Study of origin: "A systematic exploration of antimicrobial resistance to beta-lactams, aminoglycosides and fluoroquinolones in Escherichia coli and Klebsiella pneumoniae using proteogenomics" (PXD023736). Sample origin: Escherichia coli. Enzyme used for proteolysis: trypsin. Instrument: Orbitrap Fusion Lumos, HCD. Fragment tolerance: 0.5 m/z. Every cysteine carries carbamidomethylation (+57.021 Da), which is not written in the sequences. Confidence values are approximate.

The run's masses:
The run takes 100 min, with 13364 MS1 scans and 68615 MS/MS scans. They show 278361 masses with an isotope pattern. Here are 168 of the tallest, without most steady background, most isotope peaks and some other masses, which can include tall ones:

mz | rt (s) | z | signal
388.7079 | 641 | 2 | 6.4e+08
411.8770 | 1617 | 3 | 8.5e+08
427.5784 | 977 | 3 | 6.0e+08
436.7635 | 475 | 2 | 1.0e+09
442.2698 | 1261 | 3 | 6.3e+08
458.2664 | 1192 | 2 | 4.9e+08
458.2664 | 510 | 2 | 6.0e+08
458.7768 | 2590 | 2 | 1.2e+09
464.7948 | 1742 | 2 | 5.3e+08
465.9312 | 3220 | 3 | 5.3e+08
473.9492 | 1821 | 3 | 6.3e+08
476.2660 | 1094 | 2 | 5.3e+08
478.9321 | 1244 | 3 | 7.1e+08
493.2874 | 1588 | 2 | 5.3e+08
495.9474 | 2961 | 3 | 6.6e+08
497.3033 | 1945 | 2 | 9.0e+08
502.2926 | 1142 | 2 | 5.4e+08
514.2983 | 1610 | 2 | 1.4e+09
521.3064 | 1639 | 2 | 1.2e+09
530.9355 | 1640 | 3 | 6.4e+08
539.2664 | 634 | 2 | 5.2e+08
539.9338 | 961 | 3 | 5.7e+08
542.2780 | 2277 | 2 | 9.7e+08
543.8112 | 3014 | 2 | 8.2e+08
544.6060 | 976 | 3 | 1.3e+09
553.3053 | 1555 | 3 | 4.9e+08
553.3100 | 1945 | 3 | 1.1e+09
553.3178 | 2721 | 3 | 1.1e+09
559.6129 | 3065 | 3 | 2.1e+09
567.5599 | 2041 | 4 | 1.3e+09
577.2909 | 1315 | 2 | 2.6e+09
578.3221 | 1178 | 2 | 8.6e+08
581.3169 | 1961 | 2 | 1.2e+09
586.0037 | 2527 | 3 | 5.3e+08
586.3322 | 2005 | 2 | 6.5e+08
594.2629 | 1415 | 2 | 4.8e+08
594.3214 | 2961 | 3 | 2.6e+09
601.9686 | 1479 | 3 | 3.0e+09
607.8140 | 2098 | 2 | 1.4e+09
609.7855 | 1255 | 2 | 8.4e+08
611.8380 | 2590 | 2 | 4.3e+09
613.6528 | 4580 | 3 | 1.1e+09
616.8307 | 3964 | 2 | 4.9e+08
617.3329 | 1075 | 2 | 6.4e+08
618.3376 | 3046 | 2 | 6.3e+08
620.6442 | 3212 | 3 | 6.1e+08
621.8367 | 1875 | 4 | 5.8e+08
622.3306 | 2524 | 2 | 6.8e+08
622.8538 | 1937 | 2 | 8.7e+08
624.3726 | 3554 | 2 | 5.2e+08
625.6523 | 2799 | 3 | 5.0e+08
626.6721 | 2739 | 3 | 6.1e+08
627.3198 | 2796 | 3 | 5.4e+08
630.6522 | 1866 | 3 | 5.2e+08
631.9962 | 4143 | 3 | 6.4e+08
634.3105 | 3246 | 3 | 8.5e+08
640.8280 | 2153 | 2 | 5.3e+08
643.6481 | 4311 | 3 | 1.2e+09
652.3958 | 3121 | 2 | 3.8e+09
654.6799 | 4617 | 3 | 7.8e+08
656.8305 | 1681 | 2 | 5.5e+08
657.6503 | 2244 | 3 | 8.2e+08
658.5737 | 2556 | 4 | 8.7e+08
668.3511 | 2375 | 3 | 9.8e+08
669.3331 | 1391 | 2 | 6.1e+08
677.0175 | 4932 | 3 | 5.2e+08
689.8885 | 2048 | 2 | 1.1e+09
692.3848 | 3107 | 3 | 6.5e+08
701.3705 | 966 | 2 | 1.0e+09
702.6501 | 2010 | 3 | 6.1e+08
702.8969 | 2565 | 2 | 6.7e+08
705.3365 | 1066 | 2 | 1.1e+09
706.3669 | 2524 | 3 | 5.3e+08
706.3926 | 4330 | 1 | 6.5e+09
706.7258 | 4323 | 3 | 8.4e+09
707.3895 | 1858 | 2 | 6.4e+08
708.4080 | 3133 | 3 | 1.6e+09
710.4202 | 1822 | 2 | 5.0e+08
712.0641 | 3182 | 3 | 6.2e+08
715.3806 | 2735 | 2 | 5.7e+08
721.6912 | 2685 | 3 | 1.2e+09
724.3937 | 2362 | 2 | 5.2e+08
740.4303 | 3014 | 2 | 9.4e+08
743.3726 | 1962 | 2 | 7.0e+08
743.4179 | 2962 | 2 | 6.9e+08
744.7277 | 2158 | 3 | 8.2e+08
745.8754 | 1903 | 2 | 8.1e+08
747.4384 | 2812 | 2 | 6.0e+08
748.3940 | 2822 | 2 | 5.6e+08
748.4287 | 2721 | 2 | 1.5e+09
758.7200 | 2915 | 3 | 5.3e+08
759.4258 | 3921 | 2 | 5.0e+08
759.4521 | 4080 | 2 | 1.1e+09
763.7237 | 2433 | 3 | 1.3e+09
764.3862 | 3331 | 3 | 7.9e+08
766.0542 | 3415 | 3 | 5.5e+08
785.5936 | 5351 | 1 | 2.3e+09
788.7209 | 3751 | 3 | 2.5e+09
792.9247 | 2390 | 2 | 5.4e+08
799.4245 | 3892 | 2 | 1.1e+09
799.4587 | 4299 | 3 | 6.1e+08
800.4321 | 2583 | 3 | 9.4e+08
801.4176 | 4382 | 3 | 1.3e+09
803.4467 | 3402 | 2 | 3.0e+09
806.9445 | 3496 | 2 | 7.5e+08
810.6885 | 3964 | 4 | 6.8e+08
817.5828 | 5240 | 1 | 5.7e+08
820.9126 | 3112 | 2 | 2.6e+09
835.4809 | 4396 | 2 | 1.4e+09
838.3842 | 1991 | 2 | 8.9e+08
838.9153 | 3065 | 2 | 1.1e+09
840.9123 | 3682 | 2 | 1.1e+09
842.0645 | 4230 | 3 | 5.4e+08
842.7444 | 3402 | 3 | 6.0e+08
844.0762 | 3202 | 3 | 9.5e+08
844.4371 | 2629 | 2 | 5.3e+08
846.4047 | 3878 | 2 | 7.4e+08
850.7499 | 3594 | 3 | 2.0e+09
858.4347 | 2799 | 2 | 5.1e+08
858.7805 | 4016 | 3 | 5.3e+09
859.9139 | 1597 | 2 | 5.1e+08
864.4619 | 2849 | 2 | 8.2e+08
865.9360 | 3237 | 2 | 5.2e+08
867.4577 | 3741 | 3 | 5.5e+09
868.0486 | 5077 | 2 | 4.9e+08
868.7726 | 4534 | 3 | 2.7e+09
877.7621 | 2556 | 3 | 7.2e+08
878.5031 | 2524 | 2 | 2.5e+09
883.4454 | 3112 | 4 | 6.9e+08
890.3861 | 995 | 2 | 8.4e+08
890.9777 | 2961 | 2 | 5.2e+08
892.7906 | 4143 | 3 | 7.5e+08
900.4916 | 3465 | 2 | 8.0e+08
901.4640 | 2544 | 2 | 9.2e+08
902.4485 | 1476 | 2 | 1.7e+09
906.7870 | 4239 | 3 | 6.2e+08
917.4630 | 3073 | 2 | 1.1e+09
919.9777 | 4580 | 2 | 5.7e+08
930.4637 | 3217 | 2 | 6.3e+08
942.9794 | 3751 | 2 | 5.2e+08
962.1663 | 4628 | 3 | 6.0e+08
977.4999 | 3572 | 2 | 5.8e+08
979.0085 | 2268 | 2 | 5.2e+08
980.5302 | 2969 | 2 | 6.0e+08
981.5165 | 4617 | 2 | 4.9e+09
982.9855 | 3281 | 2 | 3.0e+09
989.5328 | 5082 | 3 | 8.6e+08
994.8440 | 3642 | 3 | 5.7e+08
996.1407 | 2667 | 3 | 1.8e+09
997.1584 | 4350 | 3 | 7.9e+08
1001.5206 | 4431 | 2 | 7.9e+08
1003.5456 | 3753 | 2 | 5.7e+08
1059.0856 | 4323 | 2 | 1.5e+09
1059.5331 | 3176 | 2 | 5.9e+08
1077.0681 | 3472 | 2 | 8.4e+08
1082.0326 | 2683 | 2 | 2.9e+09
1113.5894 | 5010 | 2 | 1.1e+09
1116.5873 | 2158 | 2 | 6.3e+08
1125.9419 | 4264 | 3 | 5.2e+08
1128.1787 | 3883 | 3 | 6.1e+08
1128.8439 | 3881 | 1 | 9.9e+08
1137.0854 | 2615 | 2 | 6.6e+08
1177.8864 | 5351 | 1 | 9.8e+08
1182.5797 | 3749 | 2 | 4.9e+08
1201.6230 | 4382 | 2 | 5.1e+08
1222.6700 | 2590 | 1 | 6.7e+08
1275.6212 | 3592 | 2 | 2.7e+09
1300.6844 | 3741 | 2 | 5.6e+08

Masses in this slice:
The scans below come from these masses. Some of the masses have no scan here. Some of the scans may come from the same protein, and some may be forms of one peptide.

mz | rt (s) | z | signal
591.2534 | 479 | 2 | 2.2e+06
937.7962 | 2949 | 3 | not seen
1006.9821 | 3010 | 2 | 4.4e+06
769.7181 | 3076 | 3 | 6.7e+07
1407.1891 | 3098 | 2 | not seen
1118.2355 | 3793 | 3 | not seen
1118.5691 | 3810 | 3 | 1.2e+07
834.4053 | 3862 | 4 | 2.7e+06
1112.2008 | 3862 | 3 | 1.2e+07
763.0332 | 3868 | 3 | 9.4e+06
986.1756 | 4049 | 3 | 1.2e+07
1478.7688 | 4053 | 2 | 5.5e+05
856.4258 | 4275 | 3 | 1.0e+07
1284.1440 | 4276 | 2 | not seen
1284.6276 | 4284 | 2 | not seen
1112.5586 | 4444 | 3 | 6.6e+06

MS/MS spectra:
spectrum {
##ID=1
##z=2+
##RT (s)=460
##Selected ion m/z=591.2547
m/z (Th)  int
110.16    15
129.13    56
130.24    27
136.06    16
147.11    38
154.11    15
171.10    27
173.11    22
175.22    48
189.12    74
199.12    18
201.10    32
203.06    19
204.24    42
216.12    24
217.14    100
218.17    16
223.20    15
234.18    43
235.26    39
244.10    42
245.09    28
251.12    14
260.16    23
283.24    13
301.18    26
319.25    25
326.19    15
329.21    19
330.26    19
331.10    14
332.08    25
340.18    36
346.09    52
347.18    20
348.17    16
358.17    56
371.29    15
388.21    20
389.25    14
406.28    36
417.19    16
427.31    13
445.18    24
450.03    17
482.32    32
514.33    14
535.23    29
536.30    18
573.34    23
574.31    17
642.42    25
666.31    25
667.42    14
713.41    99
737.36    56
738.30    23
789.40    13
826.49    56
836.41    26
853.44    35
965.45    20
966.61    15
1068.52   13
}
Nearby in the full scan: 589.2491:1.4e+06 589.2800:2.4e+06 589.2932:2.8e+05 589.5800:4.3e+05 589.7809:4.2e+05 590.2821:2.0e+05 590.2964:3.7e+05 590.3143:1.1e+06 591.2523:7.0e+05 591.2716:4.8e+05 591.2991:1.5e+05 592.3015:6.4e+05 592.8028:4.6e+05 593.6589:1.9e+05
Proposed peptide: SEEVAMESN[+0.9840]GK
Certainty: 98%
Runners-up: none close
Fragment ions: 147.11 = y1, 204.24 = y2, 319.25 = y3, 406.28 = y4, 535.23 = y5, 666.31 = y6, 737.36 = y7, 836.41 = y8, 965.45 = y9, 217.14 = b2, 346.09 = b3, 445.18 = b4, 129.13 = y1-H2O, 301.18 = y3-H2O, 388.21 = y4-H2O, 199.12 = b2-H2O, 427.31 = b4-H2O, 189.12 = a2, 417.19 = a4, 738.30 = y7 iso1, 966.61 = y9 iso1

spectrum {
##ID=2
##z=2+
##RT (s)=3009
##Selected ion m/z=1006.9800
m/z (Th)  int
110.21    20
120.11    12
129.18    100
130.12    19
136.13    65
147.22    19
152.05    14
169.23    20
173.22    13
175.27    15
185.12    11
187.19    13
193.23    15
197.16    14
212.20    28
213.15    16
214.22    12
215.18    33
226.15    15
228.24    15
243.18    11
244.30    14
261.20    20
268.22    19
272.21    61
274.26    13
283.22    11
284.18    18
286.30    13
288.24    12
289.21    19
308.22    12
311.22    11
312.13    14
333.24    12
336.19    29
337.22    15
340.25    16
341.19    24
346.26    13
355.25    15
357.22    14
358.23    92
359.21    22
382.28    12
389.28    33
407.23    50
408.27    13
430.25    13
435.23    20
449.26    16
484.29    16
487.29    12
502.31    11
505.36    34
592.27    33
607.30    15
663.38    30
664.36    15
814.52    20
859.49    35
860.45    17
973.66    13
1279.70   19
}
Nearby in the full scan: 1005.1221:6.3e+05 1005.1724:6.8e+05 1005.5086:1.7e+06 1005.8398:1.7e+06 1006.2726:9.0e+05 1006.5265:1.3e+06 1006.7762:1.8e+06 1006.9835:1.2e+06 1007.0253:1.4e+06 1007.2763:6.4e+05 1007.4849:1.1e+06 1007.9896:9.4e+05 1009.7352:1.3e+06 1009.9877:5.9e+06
Proposed peptide: VN[+0.9840]GYICQGFNPVASFPNK
Certainty: 90%
Runners-up: none close
Fragment ions: 147.22 = y1, 261.20 = y2, 358.23 = y3, 505.36 = y4, 592.27 = y5, 663.38 = y6, 859.49 = y8, 973.66 = y9, 215.18 = b2, 272.21 = b3, 435.23 = b4, 129.18 = y1-H2O, 243.18 = y2-H2O, 340.25 = y3-H2O, 341.19 = y3-NH3, 197.16 = b2-H2O, 187.19 = a2, 407.23 = a4, 487.29 = y4-H2O or y9(2+), 120.11 = F immonium, 136.13 = Y immonium, 359.21 = y3 iso1, 664.36 = y6 iso1, 860.45 = y8 iso1

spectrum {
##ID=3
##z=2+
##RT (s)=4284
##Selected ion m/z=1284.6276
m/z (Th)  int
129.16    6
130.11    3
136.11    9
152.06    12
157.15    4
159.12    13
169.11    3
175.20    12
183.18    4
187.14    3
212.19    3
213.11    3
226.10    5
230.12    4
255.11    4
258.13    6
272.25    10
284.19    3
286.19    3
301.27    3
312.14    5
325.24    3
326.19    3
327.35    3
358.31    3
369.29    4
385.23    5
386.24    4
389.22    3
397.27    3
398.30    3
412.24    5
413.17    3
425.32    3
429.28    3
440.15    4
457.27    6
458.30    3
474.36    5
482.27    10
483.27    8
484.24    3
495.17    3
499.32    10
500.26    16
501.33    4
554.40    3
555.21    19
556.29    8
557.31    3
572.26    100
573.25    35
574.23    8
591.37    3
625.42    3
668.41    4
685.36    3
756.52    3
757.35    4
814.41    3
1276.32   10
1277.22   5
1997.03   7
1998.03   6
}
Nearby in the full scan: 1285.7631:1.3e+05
Proposed peptide: no confident match

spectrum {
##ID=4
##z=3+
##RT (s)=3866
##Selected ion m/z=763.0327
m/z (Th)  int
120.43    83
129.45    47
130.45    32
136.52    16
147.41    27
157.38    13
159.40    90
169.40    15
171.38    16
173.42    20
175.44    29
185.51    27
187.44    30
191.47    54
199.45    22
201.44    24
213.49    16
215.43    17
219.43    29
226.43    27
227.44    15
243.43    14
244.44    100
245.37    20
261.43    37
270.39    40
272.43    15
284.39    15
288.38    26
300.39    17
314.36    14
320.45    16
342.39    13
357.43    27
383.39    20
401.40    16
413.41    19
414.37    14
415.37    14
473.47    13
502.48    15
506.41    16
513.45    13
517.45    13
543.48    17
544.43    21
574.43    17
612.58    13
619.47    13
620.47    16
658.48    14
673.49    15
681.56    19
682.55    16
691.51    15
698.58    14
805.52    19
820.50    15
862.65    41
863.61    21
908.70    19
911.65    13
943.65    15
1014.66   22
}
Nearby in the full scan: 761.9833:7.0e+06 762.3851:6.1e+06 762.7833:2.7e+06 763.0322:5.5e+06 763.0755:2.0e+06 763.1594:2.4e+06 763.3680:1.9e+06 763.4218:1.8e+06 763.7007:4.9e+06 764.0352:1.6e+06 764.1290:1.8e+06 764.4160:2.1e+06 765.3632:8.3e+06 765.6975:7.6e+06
Proposed peptide: AFFGDKATAENSWGFDWLPK
Certainty: 90%
Runners-up: none close
Fragment ions: 147.41 = y1, 244.44 = y2, 357.43 = y3, 543.48 = y4, 272.43 = y4(2+), 658.48 = y5, 805.52 = y6, 862.65 = y7, 219.43 = b2, 620.47 = b12(2+), 191.47 = a2, 120.43 = F immonium, 159.40 = W immonium, 863.61 = y7 iso1

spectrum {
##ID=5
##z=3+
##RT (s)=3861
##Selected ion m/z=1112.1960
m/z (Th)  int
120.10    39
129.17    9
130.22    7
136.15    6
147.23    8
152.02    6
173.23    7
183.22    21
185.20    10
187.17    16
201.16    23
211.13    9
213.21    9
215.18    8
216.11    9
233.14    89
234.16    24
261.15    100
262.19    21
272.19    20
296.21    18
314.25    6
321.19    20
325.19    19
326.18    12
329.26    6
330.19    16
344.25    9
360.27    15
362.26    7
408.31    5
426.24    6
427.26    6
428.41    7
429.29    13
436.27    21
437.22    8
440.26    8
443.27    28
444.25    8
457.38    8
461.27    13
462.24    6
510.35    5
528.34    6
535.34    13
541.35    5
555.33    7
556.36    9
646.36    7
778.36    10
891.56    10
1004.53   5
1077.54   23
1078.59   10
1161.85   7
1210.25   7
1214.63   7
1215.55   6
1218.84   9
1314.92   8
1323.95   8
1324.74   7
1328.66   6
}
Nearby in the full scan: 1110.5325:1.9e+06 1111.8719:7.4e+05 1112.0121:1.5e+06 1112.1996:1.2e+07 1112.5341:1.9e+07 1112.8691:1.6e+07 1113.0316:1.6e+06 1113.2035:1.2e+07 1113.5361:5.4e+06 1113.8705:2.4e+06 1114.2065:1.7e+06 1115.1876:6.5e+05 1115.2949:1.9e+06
Proposed peptide: FLVTIDPLNTETSNFWQNHGELNEVDSSK
Certainty: 99%
Runners-up: none close
Fragment ions: 147.23 = y1, 234.16 = y2, 321.19 = y3, 436.27 = y4, 535.34 = y5, 778.36 = y7, 891.56 = y8, 1077.54 = y10, 1214.63 = y11, 1328.66 = y12, 1218.84 = y21(2+), 261.15 = b2, 360.27 = b3, 461.27 = b4, 129.17 = y1-H2O, 216.11 = y2-H2O, 646.36 = y6-H2O, 443.27 = b4-H2O, 556.36 = b5-H2O, 233.14 = a2, 120.10 = F immonium, 437.22 = y4 iso1, 444.25 = b4-H2O iso1, 1078.59 = y10 iso1, 1215.55 = y11 iso1

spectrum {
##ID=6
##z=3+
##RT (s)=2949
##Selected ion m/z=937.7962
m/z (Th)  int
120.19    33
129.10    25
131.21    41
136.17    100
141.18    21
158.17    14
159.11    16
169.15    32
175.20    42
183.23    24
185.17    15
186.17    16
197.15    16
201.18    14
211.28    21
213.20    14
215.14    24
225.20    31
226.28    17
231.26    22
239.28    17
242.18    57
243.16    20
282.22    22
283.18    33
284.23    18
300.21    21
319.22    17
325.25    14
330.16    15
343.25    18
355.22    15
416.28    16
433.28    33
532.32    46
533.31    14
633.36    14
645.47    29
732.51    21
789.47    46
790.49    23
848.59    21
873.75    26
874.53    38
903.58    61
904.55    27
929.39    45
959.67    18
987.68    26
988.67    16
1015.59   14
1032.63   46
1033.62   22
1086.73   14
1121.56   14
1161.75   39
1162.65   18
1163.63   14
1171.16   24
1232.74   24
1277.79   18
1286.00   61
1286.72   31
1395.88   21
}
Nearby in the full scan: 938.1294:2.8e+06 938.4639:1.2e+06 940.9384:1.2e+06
Proposed peptide: IQTEVFRLPSTCFAEENGSIVNSGR
Certainty: 99%
Runners-up: none close
Fragment ions: 175.20 = y1, 319.22 = y3, 433.28 = y4, 532.32 = y5, 645.47 = y6, 732.51 = y7, 789.47 = y8, 903.58 = y9, 1032.63 = y10, 1161.75 = y11, 1232.74 = y12, 1286.00 = y23(2+), 242.18 = b2, 343.25 = b3, 874.53 = b7, 987.68 = b8, 158.17 = y1-NH3, 215.14 = y2-NH3, 416.28 = y4-NH3, 1015.59 = y10-NH3, 225.20 = b2-NH3, 325.25 = b3-H2O, 959.67 = a8, 120.19 = F immonium, 533.31 = y5 iso1, 904.55 = y9 iso1, 988.67 = b8 iso1, 1033.62 = y10 iso1, 1162.65 = y11 iso1

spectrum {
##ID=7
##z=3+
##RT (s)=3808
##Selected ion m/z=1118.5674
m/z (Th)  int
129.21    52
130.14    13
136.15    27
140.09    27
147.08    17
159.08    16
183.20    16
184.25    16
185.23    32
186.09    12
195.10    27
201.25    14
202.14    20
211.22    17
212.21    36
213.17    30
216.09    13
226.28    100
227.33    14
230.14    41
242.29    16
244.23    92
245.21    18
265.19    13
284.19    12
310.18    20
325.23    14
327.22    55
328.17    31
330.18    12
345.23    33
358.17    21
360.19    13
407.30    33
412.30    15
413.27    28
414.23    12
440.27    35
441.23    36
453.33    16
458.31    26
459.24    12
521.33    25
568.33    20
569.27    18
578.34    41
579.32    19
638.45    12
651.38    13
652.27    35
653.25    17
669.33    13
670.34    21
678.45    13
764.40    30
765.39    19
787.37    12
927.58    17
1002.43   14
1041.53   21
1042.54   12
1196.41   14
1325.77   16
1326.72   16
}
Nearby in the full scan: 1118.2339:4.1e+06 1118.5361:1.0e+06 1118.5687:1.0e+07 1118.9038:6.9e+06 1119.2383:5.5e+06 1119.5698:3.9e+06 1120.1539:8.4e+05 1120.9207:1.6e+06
Proposed peptide: QTDLQTYLTANTPKPLLEGQVNYWGNYPK picked at isotope +1
Certainty: 40%
Runners-up: QTDLQTYLTANTPKPLLEGQVN[+0.9840]YWGNYPK 25%; QTDLQTYLTANTPKPLLEGQ[+0.9840]VNYWGNYPK 10%; QTDLQTYLTAN[+0.9840]TPKPLLEGQVNYWGNYPK 5%
Fragment ions (top candidate): 147.08 = y1, 244.23 = y2, 407.30 = y3, 521.33 = y4, 578.34 = y5, 764.40 = y6, 927.58 = y7, 1041.53 = y8, 1325.77 = y11, 1002.43 = y17(2+), 230.14 = b2, 345.23 = b3, 458.31 = b4, 129.21 = y1-H2O, 226.28 = y2-H2O, 212.21 = b2-H2O, 327.22 = b3-H2O, 440.27 = b4-H2O, 441.23 = b4-NH3, 568.33 = b5-H2O, 669.33 = b6-H2O, 670.34 = b6-NH3, 202.14 = a2, 136.15 = Y immonium, 159.08 = W immonium, 579.32 = y5 iso1, 765.39 = y6 iso1, 1042.54 = y8 iso1, 1326.72 = y11 iso1

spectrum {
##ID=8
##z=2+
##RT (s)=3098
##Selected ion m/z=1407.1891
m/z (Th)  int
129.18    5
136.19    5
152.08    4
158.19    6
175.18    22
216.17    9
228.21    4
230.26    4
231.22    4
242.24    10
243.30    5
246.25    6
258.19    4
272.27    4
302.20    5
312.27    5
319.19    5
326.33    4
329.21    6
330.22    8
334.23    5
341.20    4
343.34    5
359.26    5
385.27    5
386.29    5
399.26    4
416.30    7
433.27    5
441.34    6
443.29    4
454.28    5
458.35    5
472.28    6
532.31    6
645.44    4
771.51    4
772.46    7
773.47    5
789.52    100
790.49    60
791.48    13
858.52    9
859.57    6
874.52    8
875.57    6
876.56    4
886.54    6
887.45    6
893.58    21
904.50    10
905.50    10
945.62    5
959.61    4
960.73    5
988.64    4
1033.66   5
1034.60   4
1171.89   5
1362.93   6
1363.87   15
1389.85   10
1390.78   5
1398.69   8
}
Proposed peptide: IQTEVFRLPSTCFAEEN[+0.9840]GSIVNSGR picked at isotope +1
Certainty: 90%
Runners-up: none close
Fragment ions: 175.18 = y1, 319.19 = y3, 433.27 = y4, 532.31 = y5, 645.44 = y6, 789.52 = y8, 904.50 = y9, 1033.66 = y10, 242.24 = b2, 343.34 = b3, 472.28 = b4, 874.52 = b7, 158.19 = y1-NH3, 302.20 = y3-NH3, 416.30 = y4-NH3, 772.46 = y8-NH3, 886.54 = y9-H2O, 887.45 = y9-NH3, 326.33 = b3-NH3, 454.28 = b4-H2O, 959.61 = a8, 790.49 = y8 iso1, 1034.60 = y10 iso1

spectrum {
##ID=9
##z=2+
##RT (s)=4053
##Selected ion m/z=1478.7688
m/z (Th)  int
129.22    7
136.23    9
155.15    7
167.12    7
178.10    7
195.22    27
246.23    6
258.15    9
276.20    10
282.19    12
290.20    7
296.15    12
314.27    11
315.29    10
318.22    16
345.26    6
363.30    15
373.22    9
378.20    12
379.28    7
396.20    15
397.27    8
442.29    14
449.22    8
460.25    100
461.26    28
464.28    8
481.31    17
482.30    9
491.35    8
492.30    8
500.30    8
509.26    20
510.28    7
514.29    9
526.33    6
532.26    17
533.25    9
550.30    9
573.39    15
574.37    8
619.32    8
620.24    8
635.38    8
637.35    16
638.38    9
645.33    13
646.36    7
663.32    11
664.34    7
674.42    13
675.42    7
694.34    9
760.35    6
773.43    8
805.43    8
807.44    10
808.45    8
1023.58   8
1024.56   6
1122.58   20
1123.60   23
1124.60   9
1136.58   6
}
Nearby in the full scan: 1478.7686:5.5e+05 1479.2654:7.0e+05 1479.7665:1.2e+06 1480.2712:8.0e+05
Proposed peptide: GHSNIQGLTDLGLLSQSLPGYMTLPSEK
Certainty: 90%
Runners-up: none close
Fragment ions: 276.20 = y2, 363.30 = y3, 460.25 = y4, 573.39 = y5, 674.42 = y6, 805.43 = y7, 1122.58 = y10, 195.22 = b2, 282.19 = b3, 396.20 = b4, 509.26 = b5, 637.35 = b6, 694.34 = b7, 807.44 = b8, 1023.58 = b10, 1136.58 = b11, 129.22 = y1-H2O, 258.15 = y2-H2O, 345.26 = y3-H2O, 442.29 = y4-H2O, 178.10 = b2-NH3, 378.20 = b4-H2O, 491.35 = b5-H2O, 492.30 = b5-NH3, 619.32 = b6-H2O, 620.24 = b6-NH3, 167.12 = a2, 481.31 = a5, 136.23 = Y immonium, 461.26 = y4 iso1, 510.28 = b5 iso1, 638.38 = b6 iso1, 675.42 = y6 iso1, 1024.56 = b10 iso1

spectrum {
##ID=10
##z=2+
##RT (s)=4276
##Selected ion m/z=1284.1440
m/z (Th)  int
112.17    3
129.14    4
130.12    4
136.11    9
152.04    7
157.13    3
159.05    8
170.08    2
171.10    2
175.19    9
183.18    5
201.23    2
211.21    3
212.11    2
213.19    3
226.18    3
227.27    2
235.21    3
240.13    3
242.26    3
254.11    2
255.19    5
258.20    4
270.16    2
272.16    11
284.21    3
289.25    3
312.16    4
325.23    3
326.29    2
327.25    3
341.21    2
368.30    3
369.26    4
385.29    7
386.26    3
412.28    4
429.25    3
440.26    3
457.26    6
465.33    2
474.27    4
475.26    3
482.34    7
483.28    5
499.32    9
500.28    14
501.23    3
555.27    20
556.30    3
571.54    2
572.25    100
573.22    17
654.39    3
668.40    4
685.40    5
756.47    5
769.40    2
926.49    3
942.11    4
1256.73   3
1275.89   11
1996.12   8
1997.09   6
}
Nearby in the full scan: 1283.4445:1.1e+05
Proposed peptide: RDNADPSGLGNTLGWAWAWPLNR
Certainty: 90%
Runners-up: none close
Fragment ions: 175.19 = y1, 289.25 = y2, 499.32 = y4, 685.40 = y5, 756.47 = y6, 1256.73 = y10, 1996.12 = y18, 272.16 = b2, 386.26 = b3, 457.26 = b4, 572.25 = b5, 926.49 = b9, 157.13 = y1-H2O, 136.11 = y2-H2O(2+), 385.29 = y3-NH3, 482.34 = y4-NH3, 668.40 = y5-NH3, 254.11 = b2-H2O, 255.19 = b2-NH3, 368.30 = b3-H2O, 369.26 = b3-NH3, 440.26 = b4-NH3, 555.27 = b5-NH3, 129.14 = a1, 429.25 = a4, 1275.89 = parent-NH3(2+), 159.05 = W immonium, 556.30 = b5-NH3 iso1, 573.22 = b5 iso1, 1997.09 = y18 iso1

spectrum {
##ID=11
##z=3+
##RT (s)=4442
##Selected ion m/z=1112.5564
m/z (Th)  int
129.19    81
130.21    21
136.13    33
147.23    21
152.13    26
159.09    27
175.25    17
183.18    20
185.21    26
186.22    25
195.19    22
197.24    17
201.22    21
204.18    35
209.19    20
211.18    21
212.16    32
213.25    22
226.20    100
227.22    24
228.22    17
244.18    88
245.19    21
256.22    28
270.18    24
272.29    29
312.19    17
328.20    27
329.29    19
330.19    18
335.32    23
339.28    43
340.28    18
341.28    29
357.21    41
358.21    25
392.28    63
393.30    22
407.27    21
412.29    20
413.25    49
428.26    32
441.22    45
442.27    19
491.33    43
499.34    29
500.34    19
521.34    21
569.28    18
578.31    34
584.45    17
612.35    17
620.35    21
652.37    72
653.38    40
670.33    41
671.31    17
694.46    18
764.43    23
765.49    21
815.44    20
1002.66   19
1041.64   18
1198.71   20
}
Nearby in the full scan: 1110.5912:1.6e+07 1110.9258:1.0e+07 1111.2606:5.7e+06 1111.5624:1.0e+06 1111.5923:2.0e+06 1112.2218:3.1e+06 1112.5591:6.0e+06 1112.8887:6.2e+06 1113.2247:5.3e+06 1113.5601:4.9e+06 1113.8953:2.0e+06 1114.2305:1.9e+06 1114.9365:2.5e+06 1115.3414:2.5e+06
Proposed peptide: [-17.0265]-QTDLQTYLTANTPKPLLEGQVNYWGNYPK
Certainty: 90%
Runners-up: none close
Fragment ions: 147.23 = y1, 244.18 = y2, 407.27 = y3, 204.18 = y3(2+), 521.34 = y4, 578.31 = y5, 764.43 = y6, 1041.64 = y8, 328.20 = b3, 441.22 = b4, 569.28 = b5, 670.33 = b6, 129.19 = y1-H2O, 226.20 = y2-H2O, 652.37 = b6-H2O, 815.44 = b7-H2O, 185.21 = a2, 413.25 = a4, 136.13 = Y immonium, 159.09 = W immonium, 653.38 = b6-H2O iso1, 671.31 = b6 iso1

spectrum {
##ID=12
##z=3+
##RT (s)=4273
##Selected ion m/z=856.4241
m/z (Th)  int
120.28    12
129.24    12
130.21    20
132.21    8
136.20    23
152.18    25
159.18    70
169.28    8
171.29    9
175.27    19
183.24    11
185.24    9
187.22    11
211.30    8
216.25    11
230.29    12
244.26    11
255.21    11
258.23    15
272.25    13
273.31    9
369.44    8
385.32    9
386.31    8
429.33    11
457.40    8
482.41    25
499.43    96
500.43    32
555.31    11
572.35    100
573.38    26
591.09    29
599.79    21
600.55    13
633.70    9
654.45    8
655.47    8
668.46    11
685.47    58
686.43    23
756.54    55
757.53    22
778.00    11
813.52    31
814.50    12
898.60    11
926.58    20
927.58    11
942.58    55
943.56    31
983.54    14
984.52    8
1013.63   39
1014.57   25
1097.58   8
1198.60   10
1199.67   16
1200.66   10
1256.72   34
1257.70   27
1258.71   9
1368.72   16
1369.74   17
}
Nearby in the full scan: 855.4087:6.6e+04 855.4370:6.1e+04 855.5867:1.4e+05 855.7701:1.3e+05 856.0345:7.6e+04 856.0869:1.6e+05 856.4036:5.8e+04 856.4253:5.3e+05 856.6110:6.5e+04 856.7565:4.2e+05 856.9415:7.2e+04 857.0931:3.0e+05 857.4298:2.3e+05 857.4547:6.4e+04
The same neutral mass as scan 10, at another charge and at about the same time. The peaks in common include that scan's b4, b5, b9, y1, y4, y5, y6 and y10.
Proposed peptide: RDNADPSGLGNTLGWAWAWPLNR
Certainty: 99%
Runners-up: none close
Fragment ions: 175.27 = y1, 499.43 = y4, 685.47 = y5, 756.54 = y6, 942.58 = y7, 1013.63 = y8, 1199.67 = y9, 1256.72 = y10, 1369.74 = y11, 272.25 = b2, 457.40 = b4, 572.35 = b5, 926.58 = b9, 983.54 = b10, 1097.58 = b11, 1198.60 = b12, 599.79 = b12(2+), 1368.72 = b14, 778.00 = b15(2+), 385.32 = y3-NH3, 482.41 = y4-NH3, 668.46 = y5-NH3, 255.21 = b2-NH3, 555.31 = b5-NH3, 591.09 = b12-H2O(2+), 129.24 = a1, 244.26 = a2, 429.33 = a4, 813.52 = b16(2+) or b8, 159.18 = W immonium, 500.43 = y4 iso1, 573.38 = b5 iso1, 686.43 = y5 iso1, 757.53 = y6 iso1, 927.58 = b9 iso1, 943.56 = y7 iso1, 984.52 = b10 iso1, 1014.57 = y8 iso1, 1200.66 = y9 iso1, 1257.70 = y10 iso1

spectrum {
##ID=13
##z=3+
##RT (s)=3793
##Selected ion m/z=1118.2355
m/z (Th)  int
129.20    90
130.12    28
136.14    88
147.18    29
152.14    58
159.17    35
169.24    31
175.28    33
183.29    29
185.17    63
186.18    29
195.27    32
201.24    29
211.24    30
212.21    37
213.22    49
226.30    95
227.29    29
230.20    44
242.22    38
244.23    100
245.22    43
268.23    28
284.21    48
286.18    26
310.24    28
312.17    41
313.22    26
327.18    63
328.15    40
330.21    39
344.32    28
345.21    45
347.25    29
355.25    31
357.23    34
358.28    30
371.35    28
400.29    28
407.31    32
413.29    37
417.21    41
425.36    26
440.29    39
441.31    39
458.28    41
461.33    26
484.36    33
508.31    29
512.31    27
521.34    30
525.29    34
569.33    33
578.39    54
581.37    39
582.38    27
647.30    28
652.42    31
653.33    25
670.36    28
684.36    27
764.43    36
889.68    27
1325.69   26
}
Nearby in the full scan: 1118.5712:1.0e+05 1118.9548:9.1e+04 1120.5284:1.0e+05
Against scan 11, the neutral mass is about 17.04 Da heavier. Recurring here: that scan's y1, y2, y3, y4, y5 and y6. Shifted by that mass: scan 11's b3 to 345.21, b4 to 458.28.
Proposed peptide: QTDLQTYLTANTPKPLLEGQVNYWGNYPK
Certainty: 90%
Runners-up: none close
Fragment ions: 147.18 = y1, 244.23 = y2, 407.31 = y3, 521.34 = y4, 578.39 = y5, 764.43 = y6, 1325.69 = y11, 889.68 = y15(2+), 230.20 = b2, 345.21 = b3, 458.28 = b4, 344.32 = b6(2+), 129.20 = y1-H2O, 226.30 = y2-H2O, 327.18 = b3-H2O, 440.29 = b4-H2O, 569.33 = b5-NH3, 670.36 = b6-NH3, 136.14 = Y immonium, 159.17 = W immonium

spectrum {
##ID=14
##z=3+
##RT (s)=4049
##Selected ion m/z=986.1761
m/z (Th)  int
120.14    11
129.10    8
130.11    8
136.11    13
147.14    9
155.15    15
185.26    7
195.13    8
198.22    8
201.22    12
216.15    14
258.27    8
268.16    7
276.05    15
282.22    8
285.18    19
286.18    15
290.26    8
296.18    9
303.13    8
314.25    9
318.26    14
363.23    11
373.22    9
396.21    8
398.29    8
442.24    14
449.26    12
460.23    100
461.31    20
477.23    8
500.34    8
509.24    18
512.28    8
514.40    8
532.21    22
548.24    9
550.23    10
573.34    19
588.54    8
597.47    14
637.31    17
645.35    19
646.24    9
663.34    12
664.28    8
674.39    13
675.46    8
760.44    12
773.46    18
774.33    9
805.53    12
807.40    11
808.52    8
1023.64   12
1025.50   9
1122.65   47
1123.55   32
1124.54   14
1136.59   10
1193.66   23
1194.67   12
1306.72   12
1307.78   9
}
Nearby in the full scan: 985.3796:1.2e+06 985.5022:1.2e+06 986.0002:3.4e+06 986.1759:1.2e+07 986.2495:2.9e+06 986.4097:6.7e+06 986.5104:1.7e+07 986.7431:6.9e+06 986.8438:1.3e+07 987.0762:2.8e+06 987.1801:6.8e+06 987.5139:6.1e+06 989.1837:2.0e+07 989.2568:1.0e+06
Same neutral mass as scan 9, at another charge and at about the same time. The peaks in common include scan 9's b11, y2, y3, y4, y5, y6, y7 and y10.
Proposed peptide: GHSNIQGLTDLGLLSQSLPGYMTLPSEK
Certainty: 99%
Runners-up: none close
Fragment ions: 147.14 = y1, 276.05 = y2, 363.23 = y3, 460.23 = y4, 573.34 = y5, 674.39 = y6, 805.53 = y7, 1025.50 = y9, 1122.65 = y10, 195.13 = b2, 282.22 = b3, 396.21 = b4, 509.24 = b5, 637.31 = b6, 807.40 = b8, 1023.64 = b10, 512.28 = b10(2+), 1136.59 = b11, 1193.66 = b12, 597.47 = b12(2+), 1306.72 = b13, 129.10 = y1-H2O, 130.11 = y1-NH3, 442.24 = y4-H2O, 760.44 = y14-H2O(2+), 136.11 = Y immonium, 461.31 = y4 iso1, 1123.55 = y10 iso1, 1194.67 = b12 iso1, 1307.78 = b13 iso1

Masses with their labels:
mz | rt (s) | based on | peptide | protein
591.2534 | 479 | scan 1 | SEEVAMESN[+0.9840]GK | fdoG
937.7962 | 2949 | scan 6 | IQTEVFRLPSTCFAEENGSIVNSGR | fdoG
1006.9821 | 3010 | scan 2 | VN[+0.9840]GYICQGFNPVASFPNK | fdoG
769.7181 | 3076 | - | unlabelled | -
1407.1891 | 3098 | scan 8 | IQTEVFRLPSTCFAEEN[+0.9840]GSIVNSGR picked at isotope +1 | fdoG
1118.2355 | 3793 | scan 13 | QTDLQTYLTANTPKPLLEGQVNYWGNYPK | fdoG
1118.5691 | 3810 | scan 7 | QTDLQTYLTANTPKPLLEGQVNYWGNYPK picked at isotope +1 (modification uncertain) | fdoG
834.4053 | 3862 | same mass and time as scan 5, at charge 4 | FLVTIDPLNTETSNFWQNHGELNEVDSSK | fdoG
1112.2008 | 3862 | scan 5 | FLVTIDPLNTETSNFWQNHGELNEVDSSK | fdoG
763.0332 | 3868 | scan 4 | AFFGDKATAENSWGFDWLPK | fdoG
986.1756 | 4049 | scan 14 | GHSNIQGLTDLGLLSQSLPGYMTLPSEK | fdoG
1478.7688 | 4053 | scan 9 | GHSNIQGLTDLGLLSQSLPGYMTLPSEK | fdoG
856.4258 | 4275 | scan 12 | RDNADPSGLGNTLGWAWAWPLNR | fdoG
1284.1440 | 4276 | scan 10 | RDNADPSGLGNTLGWAWAWPLNR | fdoG
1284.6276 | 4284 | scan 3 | unlabelled | -
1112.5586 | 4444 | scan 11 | [-17.0265]-QTDLQTYLTANTPKPLLEGQVNYWGNYPK | fdoG

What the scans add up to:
- Scans 1, 2, 4, 5, 6, 7, 8, 9, 10, 11, 12, 13 and 14: 8 peptides of Formate dehydrogenase-O major subunit (fdoG, P32176). These scans cover residues 447-503, 511-530, 549-566, 578-631, 690-700 and 754-776 of its 1016 residues.